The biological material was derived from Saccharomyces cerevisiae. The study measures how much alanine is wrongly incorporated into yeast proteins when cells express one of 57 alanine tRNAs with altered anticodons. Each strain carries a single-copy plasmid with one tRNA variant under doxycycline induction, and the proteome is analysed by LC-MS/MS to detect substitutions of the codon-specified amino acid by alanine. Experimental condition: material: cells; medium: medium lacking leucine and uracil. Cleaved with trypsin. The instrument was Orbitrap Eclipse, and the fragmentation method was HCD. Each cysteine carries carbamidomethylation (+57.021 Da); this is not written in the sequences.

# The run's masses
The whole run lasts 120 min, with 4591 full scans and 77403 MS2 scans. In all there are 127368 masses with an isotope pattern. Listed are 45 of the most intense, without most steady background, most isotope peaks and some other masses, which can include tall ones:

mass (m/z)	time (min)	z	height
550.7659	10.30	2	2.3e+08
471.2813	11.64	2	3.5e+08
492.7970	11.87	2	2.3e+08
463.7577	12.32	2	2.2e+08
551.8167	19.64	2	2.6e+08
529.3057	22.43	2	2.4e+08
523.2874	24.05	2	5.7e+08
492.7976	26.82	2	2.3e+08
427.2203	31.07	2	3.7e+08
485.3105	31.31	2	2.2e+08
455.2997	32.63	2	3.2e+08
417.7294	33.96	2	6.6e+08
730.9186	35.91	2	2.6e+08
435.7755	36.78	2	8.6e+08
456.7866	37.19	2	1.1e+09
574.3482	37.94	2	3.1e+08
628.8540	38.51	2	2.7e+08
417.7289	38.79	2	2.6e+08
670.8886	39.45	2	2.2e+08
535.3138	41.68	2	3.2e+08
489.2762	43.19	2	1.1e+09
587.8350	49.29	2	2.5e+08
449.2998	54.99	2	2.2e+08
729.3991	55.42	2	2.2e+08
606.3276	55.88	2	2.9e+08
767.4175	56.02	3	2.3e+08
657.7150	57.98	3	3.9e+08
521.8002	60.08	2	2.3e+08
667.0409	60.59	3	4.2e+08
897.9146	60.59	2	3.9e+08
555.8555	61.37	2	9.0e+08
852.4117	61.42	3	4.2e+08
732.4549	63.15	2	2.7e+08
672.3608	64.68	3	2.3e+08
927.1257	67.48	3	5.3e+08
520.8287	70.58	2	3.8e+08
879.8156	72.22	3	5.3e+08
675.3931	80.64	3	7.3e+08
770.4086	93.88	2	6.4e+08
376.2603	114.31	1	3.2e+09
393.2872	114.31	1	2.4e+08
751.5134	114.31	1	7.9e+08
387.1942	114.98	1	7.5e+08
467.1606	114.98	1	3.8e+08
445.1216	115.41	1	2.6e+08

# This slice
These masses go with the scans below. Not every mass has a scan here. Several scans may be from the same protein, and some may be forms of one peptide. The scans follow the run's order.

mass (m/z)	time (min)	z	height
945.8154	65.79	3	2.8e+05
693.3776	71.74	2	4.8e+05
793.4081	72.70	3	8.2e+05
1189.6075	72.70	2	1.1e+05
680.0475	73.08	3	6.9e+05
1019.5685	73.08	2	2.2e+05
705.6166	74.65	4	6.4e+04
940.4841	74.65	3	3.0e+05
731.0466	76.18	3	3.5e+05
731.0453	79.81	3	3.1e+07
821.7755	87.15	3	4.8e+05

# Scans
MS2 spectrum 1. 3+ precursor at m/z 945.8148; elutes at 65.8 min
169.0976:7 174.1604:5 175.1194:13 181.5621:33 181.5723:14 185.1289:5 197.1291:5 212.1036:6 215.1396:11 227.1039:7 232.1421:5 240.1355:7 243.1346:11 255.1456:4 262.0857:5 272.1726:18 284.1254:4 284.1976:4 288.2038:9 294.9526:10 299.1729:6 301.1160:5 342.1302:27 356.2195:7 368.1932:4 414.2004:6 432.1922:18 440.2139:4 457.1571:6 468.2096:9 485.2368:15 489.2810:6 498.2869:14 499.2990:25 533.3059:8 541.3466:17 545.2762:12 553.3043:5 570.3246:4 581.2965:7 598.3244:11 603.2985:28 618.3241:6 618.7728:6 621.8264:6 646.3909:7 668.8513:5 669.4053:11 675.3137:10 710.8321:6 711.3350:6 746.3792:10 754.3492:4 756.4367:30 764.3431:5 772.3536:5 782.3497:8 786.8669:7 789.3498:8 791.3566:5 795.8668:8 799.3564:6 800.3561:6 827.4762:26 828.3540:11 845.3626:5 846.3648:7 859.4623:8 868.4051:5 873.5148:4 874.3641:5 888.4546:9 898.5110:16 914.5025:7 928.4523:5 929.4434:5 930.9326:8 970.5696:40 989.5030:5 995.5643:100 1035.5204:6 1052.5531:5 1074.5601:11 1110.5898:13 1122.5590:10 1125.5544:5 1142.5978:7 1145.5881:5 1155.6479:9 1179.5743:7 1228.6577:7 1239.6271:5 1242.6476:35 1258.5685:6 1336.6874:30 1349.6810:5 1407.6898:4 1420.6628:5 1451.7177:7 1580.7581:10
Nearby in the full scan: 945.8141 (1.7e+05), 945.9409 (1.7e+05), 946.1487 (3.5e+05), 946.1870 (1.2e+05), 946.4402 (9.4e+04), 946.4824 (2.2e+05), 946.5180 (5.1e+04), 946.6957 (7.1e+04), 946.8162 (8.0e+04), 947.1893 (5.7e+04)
Annotation:
mz,ion
175.1194,y1 +R
272.1726,y2 +P
499.2990,y4 +GK[Acetyl]
669.4053,y5 +K[Acetyl]
756.4367,y6 +S
827.4762,y7 +A
898.5110,y8 +A
995.5643,y9 +P
498.2869,y9^2+
1110.5898,y10 +D
1239.6271,y11 +E
1336.6874,y12 +P
668.8513,y12^2+
1451.7177,y13 +D
1580.7581,y14 +E
185.1289,b2 +AL
414.2004,b4 +DN
485.2368,b5 +A
598.3244,b6 +L
1142.5978,b10
255.1456,y2-NH3
489.2810,y9-H2O^2+
468.2096,b5-NH3
581.2965,b6-NH3
1125.5544,b10-NH3
570.3246,a6
240.1355,int. PAA
284.1254,int. DPA
299.1729,int. NAL
301.1160,int. DNA
342.1302,int. EDP
432.1922,int. NM[Oxidation]K[Acetyl]
457.1571,int. DPED
545.2762,int. INM[Oxidation]K[Acetyl]
Suggested sequence: ALDNALINM[Oxidation]K[Acetyl]IEDPEDPAASK[Acetyl]GK[Acetyl]PR 0.90
Protein: Glycogen phosphorylase (GPH1, P06738)

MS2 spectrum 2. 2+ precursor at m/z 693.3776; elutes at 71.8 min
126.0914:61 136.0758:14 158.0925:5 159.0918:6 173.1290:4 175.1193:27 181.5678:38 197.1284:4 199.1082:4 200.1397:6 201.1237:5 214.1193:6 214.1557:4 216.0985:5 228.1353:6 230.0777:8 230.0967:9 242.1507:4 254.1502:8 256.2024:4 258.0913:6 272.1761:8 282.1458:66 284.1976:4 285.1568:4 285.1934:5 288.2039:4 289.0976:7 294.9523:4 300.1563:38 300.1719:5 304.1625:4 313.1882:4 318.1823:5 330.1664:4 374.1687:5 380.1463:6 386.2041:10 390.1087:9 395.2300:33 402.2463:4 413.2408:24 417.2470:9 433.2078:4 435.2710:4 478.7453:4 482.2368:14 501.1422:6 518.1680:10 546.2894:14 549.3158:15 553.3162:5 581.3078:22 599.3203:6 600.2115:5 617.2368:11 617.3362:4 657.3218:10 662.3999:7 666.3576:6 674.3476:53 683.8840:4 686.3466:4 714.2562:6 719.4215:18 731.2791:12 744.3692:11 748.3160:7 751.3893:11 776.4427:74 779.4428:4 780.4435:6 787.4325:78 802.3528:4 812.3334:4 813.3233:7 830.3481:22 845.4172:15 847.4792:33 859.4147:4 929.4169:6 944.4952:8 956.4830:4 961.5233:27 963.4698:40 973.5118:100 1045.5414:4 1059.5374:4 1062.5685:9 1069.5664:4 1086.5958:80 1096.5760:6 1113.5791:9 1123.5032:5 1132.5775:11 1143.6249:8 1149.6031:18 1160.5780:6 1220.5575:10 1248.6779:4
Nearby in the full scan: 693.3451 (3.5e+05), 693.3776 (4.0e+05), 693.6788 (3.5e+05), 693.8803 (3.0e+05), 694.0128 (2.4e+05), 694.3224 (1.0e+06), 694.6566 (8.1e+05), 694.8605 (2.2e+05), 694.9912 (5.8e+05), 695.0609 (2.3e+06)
Annotation:
mz,ion
175.1193,y1 +R
304.1625,y2 +E
417.2470,y3 +L
546.2894,y4 +E
674.3476,y5 +Q
787.4325,y6 +I
973.5118,y7 +W
1086.5958,y8 +L
300.1563,b2 +EK[Acetyl]
413.2408,b3 +L
599.3203,b4 +W
158.0925,y1-NH3
657.3218,y5-NH3
956.4830,y7-NH3
478.7453,y7-NH3^2+
1069.5664,y8-NH3
282.1458,b2-H2O
395.2300,b3-H2O
581.3078,b4-H2O
214.1557,int. IQ-CO
242.1507,int. IQ
256.2024,int. K[Acetyl]L-CO
272.1761,int. LW-CO
284.1976,int. K[Acetyl]L
300.1719,int. LW
126.0914,imm. K(ac)-NH3
159.0918,imm. W
Suggested sequence: EK[Acetyl]LWIQELER 0.99
Protein: Respiratory supercomplex factor 1, mitochondrial (RCF1, Q03713)

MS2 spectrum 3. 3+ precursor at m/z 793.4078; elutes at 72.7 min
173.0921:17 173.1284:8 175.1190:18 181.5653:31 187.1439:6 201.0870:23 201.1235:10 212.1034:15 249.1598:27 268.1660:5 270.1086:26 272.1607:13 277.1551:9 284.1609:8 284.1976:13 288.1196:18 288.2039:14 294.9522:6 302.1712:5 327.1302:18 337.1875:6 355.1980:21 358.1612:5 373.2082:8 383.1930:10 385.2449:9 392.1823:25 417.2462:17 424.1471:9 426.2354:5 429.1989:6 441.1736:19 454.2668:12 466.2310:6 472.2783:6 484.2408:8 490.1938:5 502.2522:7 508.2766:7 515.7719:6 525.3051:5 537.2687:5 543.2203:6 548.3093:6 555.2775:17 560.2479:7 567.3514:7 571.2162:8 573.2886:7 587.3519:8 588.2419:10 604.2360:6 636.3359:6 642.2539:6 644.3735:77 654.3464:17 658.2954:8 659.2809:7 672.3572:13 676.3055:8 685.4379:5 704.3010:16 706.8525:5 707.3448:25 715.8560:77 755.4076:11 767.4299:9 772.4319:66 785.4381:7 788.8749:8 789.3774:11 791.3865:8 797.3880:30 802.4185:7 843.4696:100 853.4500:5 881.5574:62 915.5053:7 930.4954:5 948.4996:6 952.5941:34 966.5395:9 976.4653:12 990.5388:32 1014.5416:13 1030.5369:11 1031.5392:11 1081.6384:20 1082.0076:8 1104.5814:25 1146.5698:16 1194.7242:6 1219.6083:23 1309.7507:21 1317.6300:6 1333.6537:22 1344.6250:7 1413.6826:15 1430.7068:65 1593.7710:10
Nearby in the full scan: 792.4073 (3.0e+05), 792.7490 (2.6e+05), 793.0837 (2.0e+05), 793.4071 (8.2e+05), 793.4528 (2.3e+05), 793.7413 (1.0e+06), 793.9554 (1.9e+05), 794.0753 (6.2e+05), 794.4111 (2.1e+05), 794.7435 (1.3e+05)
Annotation:
mz,ion
175.1190,y1 +R
288.2039,y2 +L
417.2462,y3 +E
587.3519,y4 +K[Acetyl]
644.3735,y5 +G
772.4319,y6 +Q
843.4696,y7 +A
990.5388,y8 +F
1104.5814,y9 +N
1219.6083,y10 +D
1333.6537,y11 +N
1430.7068,y12 +P
715.8560,y12^2+
1593.7710,y13 +Y
797.3880,y13^2+
201.0870,b2 +AE
288.1196,b3 +S
502.2522,b5 +IT
573.2886,b6 +A
672.3572,b7 +V
785.4381,b8 +L
948.4996,b9 +Y
755.4076,y6-NH3
1413.6826,y12-NH3
706.8525,y12-H2O^2+
707.3448,y12-NH3^2+
788.8749,y13-NH3^2+
270.1086,b3-H2O
383.1930,b4-H2O
484.2408,b5-H2O
555.2775,b6-H2O
654.3464,b7-H2O
767.4299,b8-H2O
930.4954,b9-H2O
173.0921,a2
173.1284,int. SI-CO
201.1235,int. SI
212.1034,int. PN
249.1598,int. LY-CO
272.1607,int. TAV
277.1551,int. LY
284.1609,int. SIT-H2O
284.1976,int. AVL
302.1712,int. SIT
327.1302,int. PND
373.2082,int. SITA
385.2449,int. ITAV
441.1736,int. PNDN
490.1938,int. YPND
588.2419,int. PNDNF
659.2809,int. PNDNFA
789.3774,y13-NH3^2+ iso1
Suggested sequence: AESITAVLYPNDNFAQGK[Acetyl]ELR 0.99
Protein: Glycogen phosphorylase (GPH1, P06738)

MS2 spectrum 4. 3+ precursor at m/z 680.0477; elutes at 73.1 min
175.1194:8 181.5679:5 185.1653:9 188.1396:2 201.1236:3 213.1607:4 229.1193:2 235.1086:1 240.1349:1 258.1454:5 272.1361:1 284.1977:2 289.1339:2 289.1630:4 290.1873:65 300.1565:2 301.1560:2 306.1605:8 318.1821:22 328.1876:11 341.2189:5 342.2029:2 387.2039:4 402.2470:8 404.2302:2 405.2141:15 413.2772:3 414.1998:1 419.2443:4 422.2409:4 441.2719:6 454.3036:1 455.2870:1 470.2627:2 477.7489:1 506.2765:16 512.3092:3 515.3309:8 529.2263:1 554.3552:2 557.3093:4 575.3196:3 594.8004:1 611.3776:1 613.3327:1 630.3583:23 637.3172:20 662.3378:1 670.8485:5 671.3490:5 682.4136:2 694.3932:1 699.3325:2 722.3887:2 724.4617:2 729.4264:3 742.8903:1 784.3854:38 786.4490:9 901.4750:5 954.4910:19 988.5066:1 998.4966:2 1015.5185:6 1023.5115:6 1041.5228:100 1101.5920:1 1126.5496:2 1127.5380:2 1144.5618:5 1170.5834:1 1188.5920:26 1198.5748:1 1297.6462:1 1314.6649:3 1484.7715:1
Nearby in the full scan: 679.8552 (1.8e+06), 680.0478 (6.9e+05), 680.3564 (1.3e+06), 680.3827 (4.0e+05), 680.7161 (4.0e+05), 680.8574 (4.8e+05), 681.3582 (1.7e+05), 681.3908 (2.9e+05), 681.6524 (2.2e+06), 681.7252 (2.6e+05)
Annotation:
mz,ion
175.1194,y1 +R
289.1630,y2 +N
402.2470,y3 +I
515.3309,y4 +I
630.3583,y5 +D
729.4264,y6 +V
786.4490,y7 +G
901.4750,y8 +D
1015.5185,y9 +N
1144.5618,y10 +E
1314.6649,y11 +K[Acetyl]
1484.7715,y12 +K[Acetyl]
742.8903,y12^2+
213.1607,b2 +LV
328.1876,b3 +D
441.2719,b4 +L
554.3552,b5 +I
724.4617,b6 +K[Acetyl]
512.3092,b8^2+ +K[Acetyl]E
272.1361,y2-NH3
613.3327,y5-NH3
998.4966,y9-NH3
1126.5496,y10-H2O
1127.5380,y10-NH3
1297.6462,y11-NH3
185.1653,a2
413.2772,a4
341.2189,int. IIN
342.2029,int. DLI
414.1998,int. K[Acetyl]EN
454.3036,int. IK[Acetyl]K[Acetyl]
470.2627,int. K[Acetyl]K[Acetyl]E
529.2263,int. K[Acetyl]END
Suggested sequence: LVDLIK[Acetyl]K[Acetyl]ENDGVDIINR 0.90
Protein: Glycogen phosphorylase (GPH1, P06738)

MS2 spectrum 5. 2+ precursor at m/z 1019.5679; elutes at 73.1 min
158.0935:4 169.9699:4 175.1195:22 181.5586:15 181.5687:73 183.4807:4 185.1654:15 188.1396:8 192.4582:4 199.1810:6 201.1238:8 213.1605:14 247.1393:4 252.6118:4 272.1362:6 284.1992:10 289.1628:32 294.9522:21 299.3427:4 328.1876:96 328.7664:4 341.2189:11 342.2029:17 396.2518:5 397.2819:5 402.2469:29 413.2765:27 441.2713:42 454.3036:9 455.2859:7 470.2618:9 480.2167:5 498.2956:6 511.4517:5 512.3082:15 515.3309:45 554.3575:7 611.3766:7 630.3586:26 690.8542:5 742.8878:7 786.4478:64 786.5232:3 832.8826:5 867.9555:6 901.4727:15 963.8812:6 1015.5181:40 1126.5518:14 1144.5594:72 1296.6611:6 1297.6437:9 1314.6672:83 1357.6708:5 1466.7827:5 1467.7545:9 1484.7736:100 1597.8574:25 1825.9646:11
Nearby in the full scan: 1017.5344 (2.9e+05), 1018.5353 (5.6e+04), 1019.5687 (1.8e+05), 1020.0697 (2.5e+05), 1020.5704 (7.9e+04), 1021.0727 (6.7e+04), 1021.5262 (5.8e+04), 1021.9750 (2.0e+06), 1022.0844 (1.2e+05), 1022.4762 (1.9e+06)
Same neutral mass as scan 4, in a different charge state and at about the same time. The peaks in common include that scan's y5, y7, y8, y9, y10, y11, y12 and y12^2+.
Annotation:
mz,ion
175.1195,y1 +R
289.1628,y2 +N
402.2469,y3 +I
515.3309,y4 +I
630.3586,y5 +D
786.4478,y7 +GV
901.4727,y8 +D
1015.5181,y9 +N
1144.5594,y10 +E
1314.6672,y11 +K[Acetyl]
1484.7736,y12 +K[Acetyl]
742.8878,y12^2+
1597.8574,y13 +I
1825.9646,y15 +DL
213.1605,b2 +LV
328.1876,b3 +D
441.2713,b4 +L
554.3575,b5 +I
512.3082,b8^2+ +K[Acetyl]K[Acetyl]E
158.0935,y1-NH3
272.1362,y2-NH3
1126.5518,y10-H2O
1296.6611,y11-H2O
1297.6437,y11-NH3
1467.7545,y12-NH3
185.1654,a2
413.2765,a4
284.1992,int. IK[Acetyl]
341.2189,int. K[Acetyl]K[Acetyl]
342.2029,int. DLI
397.2819,int. LIK[Acetyl]
454.3036,int. IK[Acetyl]K[Acetyl]
470.2618,int. K[Acetyl]K[Acetyl]E
Suggested sequence: LVDLIK[Acetyl]K[Acetyl]ENDGVDIINR 0.90
Protein: Glycogen phosphorylase (GPH1, P06738)

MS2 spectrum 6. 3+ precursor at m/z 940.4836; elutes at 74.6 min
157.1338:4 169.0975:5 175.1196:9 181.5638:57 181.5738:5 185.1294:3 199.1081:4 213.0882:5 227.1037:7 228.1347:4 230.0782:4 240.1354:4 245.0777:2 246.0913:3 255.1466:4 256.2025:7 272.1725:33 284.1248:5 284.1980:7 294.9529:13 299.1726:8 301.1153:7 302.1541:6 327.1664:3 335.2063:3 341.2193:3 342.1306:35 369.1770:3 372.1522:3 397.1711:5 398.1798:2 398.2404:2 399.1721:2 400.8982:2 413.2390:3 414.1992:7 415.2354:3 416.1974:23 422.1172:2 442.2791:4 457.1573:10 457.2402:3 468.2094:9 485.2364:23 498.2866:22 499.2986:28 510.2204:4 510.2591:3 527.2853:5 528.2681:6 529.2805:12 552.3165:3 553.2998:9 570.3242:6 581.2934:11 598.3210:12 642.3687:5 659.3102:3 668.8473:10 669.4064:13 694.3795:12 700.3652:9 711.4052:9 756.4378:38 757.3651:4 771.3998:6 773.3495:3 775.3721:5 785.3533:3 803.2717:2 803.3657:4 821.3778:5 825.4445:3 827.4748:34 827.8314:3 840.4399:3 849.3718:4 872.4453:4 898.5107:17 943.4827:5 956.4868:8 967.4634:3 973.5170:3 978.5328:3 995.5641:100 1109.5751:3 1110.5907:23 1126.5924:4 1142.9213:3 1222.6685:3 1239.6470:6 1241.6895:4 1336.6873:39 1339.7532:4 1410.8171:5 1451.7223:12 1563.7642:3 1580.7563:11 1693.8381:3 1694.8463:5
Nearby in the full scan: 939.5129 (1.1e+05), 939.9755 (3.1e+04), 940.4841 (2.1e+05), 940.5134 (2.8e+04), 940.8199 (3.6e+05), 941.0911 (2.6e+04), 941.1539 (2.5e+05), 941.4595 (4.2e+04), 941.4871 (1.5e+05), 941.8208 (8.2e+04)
Relative to scan 1, the neutral mass is about 15.99 Da lighter. Shared peaks include that scan's y8, y9, y9^2+, y10, y12, y12^2+, y13 and y14. Moved by the same mass: that scan's b10 to 1126.5924.
Annotation:
mz,ion
175.1196,y1 +R
272.1725,y2 +P
442.2791,y3 +K[Acetyl]
499.2986,y4 +G
669.4064,y5 +K[Acetyl]
335.2063,y5^2+
756.4378,y6 +S
827.4748,y7 +A
898.5107,y8 +A
995.5641,y9 +P
498.2866,y9^2+
1110.5907,y10 +D
1336.6873,y12 +PE
668.8473,y12^2+
1451.7223,y13 +D
1580.7563,y14 +E
1693.8381,y15 +I
185.1294,b2 +AL
414.1992,b4 +DN
485.2364,b5 +A
598.3210,b6 +L
711.4052,b7 +I
825.4445,b8 +N
956.4868,b9 +M
1126.5924,b10 +K[Acetyl]
255.1466,y2-NH3
978.5328,y9-NH3
397.1711,b4-NH3
468.2094,b5-NH3
581.2934,b6-NH3
694.3795,b7-NH3
1109.5751,b10-NH3
1563.7642,b14-NH3
157.1338,a2
457.2402,a5
570.3242,a6
169.0975,int. PA
199.1081,int. PE-CO
213.0882,int. DP
227.1037,int. PE
228.1347,int. IN
230.0782,int. DN
240.1354,int. PAA
245.0777,int. ED
246.0913,int. NM
256.2025,int. K[Acetyl]I-CO
284.1248,int. DPA
284.1980,int. K[Acetyl]I
299.1726,int. NAL
301.1153,int. DNA
302.1541,int. MK[Acetyl]
327.1664,int. PAAS
341.2193,int. LIN
342.1306,int. EDP
398.2404,int. K[Acetyl]GK[Acetyl]
413.2390,int. K[Acetyl]IE
415.2354,int. MK[Acetyl]I
416.1974,int. NMK[Acetyl]
457.1573,int. DPED
510.2204,int. PEDPA
528.2681,int. K[Acetyl]IED
529.2805,int. INMK[Acetyl]
1694.8463,y15 iso1
Suggested sequence: ALDNALINMK[Acetyl]IEDPEDPAASK[Acetyl]GK[Acetyl]PR 0.90
Protein: Glycogen phosphorylase (GPH1, P06738)

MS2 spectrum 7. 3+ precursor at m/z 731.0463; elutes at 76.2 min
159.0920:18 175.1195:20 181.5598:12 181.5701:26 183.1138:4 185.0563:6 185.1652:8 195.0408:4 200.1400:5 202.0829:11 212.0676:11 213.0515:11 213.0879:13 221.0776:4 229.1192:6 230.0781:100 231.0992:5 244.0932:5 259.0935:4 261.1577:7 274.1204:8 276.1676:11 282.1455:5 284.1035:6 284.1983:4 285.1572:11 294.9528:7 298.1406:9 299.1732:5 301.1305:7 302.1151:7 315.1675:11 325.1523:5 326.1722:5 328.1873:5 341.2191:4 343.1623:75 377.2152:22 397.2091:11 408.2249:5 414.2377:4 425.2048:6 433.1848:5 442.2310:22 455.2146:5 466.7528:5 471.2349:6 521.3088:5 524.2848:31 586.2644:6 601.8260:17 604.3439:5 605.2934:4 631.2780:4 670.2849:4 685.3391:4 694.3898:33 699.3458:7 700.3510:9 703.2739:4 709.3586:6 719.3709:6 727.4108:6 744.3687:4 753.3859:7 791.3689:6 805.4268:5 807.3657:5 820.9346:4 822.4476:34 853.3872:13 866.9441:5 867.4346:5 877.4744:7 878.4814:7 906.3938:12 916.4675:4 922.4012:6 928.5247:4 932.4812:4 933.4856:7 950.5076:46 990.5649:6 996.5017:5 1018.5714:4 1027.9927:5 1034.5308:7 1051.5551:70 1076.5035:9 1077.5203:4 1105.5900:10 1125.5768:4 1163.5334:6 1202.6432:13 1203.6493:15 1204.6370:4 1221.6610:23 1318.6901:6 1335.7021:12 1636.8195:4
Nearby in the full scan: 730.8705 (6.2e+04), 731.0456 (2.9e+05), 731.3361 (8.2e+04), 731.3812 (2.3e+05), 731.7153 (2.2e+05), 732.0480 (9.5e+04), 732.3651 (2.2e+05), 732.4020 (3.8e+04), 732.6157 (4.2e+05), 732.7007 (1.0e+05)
Annotation:
mz,ion
175.1195,y1 +R
276.1676,y2 +T
377.2152,y3 +T
524.2848,y4 +F
694.3898,y5 +K[Acetyl]
822.4476,y6 +Q
950.5076,y7 +Q
1051.5551,y8 +T
1221.6610,y9 +K[Acetyl]
1335.7021,y10 +N
1636.8195,y12 +DW
230.0781,b2 +DN
343.1623,b3 +L
442.2310,b4 +V
685.3391,b11^2+
805.4268,y6-NH3
933.4856,y7-NH3
466.7528,y7-H2O^2+
1034.5308,y8-NH3
1203.6493,y9-H2O
1204.6370,y9-NH3
1318.6901,y10-NH3
866.9441,y13-NH3^2+
916.4675,y14-NH3^2+
212.0676,b2-H2O
213.0515,b2-NH3
325.1523,b3-H2O
425.2048,b4-NH3
202.0829,a2
315.1675,a3
414.2377,a4
229.1192,int. ID
274.1204,int. DW-CO
285.1572,int. NK[Acetyl]
299.1732,int. QK[Acetyl]
301.1305,int. WN
302.1151,int. DW
328.1873,int. VID
471.2349,int. WNK[Acetyl]
586.2644,int. DWNK[Acetyl]
159.0920,imm. W
Suggested sequence: DNLVIDWNK[Acetyl]TQQK[Acetyl]FTTR 0.90
Protein: Glycogen phosphorylase (GPH1, P06738)

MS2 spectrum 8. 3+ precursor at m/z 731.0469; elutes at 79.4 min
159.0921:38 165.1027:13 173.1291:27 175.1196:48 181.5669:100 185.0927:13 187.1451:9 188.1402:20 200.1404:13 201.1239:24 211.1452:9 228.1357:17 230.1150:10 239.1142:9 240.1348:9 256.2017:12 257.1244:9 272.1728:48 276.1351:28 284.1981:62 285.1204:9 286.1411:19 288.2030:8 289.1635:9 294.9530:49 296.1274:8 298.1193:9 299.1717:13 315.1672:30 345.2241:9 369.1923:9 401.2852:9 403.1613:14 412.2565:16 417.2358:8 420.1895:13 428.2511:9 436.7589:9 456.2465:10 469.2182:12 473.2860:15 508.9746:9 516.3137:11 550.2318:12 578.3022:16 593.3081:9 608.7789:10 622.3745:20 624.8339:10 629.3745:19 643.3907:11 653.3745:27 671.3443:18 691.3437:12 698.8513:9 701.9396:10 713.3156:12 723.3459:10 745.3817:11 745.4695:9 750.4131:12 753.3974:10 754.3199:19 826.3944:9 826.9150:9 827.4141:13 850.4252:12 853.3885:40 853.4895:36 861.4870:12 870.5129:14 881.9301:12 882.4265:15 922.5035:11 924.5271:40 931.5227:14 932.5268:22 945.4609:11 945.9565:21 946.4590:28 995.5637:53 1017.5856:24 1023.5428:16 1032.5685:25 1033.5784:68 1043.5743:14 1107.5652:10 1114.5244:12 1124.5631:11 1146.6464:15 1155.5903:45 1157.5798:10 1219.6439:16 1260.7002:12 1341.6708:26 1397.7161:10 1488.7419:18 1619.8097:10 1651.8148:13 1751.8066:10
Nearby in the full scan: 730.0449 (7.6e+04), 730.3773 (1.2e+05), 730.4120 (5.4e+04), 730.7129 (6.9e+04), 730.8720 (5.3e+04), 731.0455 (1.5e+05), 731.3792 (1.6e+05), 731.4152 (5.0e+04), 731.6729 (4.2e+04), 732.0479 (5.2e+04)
Annotation:
mz,ion
175.1196,y1 +R
288.2030,y2 +L
401.2852,y3 +I
516.3137,y4 +D
653.3745,y5 +H
853.4895,y7 +SL
924.5271,y8 +A
995.5637,y9 +A
1155.5903,y10 +C
578.3022,y10^2+
1341.6708,y11 +W
671.3443,y11^2+
1488.7419,y12 +F
1651.8148,y13 +Y
826.3944,y13^2+
284.1981,b2 +LK[Acetyl]
412.2565,b3 +Q
881.9301,y14-NH3^2+
945.4609,y15-H2O^2+
945.9565,y15-NH3^2+
256.2017,a2
230.1150,int. AAS
420.1895,int. QQY
159.0921,imm. W
882.4265,y14-NH3^2+ iso1
946.4590,y15-NH3^2+ iso1
Suggested sequence: LK[Acetyl]QQYFWCAASLHDILR 0.99
Protein: Glycogen phosphorylase (GPH1, P06738)
Apparently also in the isolation window: SINITADLLSTVGR, 2+, precursor 730.41. Ions: b2 201.1239, b3 315.1672, b4 428.2511, y9 931.5227, y10 1032.5685

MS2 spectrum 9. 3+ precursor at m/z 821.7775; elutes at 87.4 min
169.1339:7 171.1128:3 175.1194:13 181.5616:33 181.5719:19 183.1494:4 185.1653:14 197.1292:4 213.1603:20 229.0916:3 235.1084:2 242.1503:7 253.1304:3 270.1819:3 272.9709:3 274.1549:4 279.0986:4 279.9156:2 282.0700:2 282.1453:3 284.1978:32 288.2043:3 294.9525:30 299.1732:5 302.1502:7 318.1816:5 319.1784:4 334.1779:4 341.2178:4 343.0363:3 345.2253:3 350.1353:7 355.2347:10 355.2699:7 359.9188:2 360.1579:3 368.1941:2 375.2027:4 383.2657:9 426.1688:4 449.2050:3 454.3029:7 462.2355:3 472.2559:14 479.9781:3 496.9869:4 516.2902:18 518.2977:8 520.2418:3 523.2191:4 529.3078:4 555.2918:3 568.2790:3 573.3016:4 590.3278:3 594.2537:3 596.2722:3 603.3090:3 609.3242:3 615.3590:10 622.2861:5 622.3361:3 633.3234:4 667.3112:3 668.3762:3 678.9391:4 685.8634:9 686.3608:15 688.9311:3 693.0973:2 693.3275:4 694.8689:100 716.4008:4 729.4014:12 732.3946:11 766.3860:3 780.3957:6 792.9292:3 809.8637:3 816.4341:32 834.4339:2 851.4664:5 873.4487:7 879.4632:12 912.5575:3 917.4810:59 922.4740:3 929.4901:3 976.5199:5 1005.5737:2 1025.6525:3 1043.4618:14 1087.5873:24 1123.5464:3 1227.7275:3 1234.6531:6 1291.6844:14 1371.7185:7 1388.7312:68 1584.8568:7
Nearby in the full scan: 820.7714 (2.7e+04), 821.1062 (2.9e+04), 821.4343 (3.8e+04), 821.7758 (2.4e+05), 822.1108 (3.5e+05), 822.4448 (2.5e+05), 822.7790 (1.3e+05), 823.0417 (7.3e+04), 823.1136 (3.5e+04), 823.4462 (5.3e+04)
Annotation:
mz,ion
175.1194,y1 +R
288.2043,y2 +L
516.2902,y4 +NN
615.3590,y5 +V
729.4014,y6 +N
816.4341,y7 +S
917.4810,y8 +T
1087.5873,y9 +K[Acetyl]
1234.6531,y10 +F
1291.6844,y11 +G
1388.7312,y12 +P
694.8689,y12^2+
1584.8568,y14 +PV
792.9292,y14^2+
213.1603,b2 +VL
284.1978,b3 +A
383.2657,b4 +V
454.3029,b5 +A
732.3946,b7 +YD
879.4632,b8 +F
976.5199,b9 +P
609.3242,y10-NH3^2+
685.8634,y12-H2O^2+
686.3608,y12-NH3^2+
185.1653,a2
355.2699,a4
851.4664,a8
169.1339,int. PV-CO
171.1128,int. AV
197.1292,int. PV
229.0916,int. NN
235.1084,int. AY
242.1503,int. AVA
279.0986,int. YD
302.1502,int. PGF
318.1816,int. FK[Acetyl]
334.1779,int. VAY
350.1353,int. AYD
355.2347,int. LAVA
360.1579,int. DFP
375.2027,int. GFK[Acetyl]
426.1688,int. YDF
449.2050,int. VAYD
472.2559,int. PGFK[Acetyl]
523.2191,int. YDFP
573.3016,int. PGFK[Acetyl]T
668.3762,int. PVPGFK[Acetyl]
Suggested sequence: VLAVAYDFPVPGFK[Acetyl]TSNVNNLR 0.99
Protein: Glycogen phosphorylase (GPH1, P06738)

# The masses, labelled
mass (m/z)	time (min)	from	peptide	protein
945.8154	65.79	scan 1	ALDNALINM[Oxidation]K[Acetyl]IEDPEDPAASK[Acetyl]GK[Acetyl]PR	GPH1
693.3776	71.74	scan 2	EK[Acetyl]LWIQELER	RCF1
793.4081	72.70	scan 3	AESITAVLYPNDNFAQGK[Acetyl]ELR	GPH1
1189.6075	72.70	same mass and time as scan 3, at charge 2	AESITAVLYPNDNFAQGK[Acetyl]ELR	GPH1
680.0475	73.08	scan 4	LVDLIK[Acetyl]K[Acetyl]ENDGVDIINR	GPH1
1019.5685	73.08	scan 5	LVDLIK[Acetyl]K[Acetyl]ENDGVDIINR	GPH1
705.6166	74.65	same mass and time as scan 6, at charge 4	ALDNALINMK[Acetyl]IEDPEDPAASK[Acetyl]GK[Acetyl]PR	GPH1
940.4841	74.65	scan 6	ALDNALINMK[Acetyl]IEDPEDPAASK[Acetyl]GK[Acetyl]PR	GPH1
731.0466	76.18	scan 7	DNLVIDWNK[Acetyl]TQQK[Acetyl]FTTR	GPH1
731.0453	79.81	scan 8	LK[Acetyl]QQYFWCAASLHDILR	GPH1
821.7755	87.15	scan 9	VLAVAYDFPVPGFK[Acetyl]TSNVNNLR	GPH1

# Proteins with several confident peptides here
- Scans 1, 3, 4, 5, 6, 7, 8 and 9: 6 peptides of Glycogen phosphorylase (GPH1, P06738). These scans cover residues 101-117, 134-158, 280-301, 331-368 and 601-617 of its 902 residues.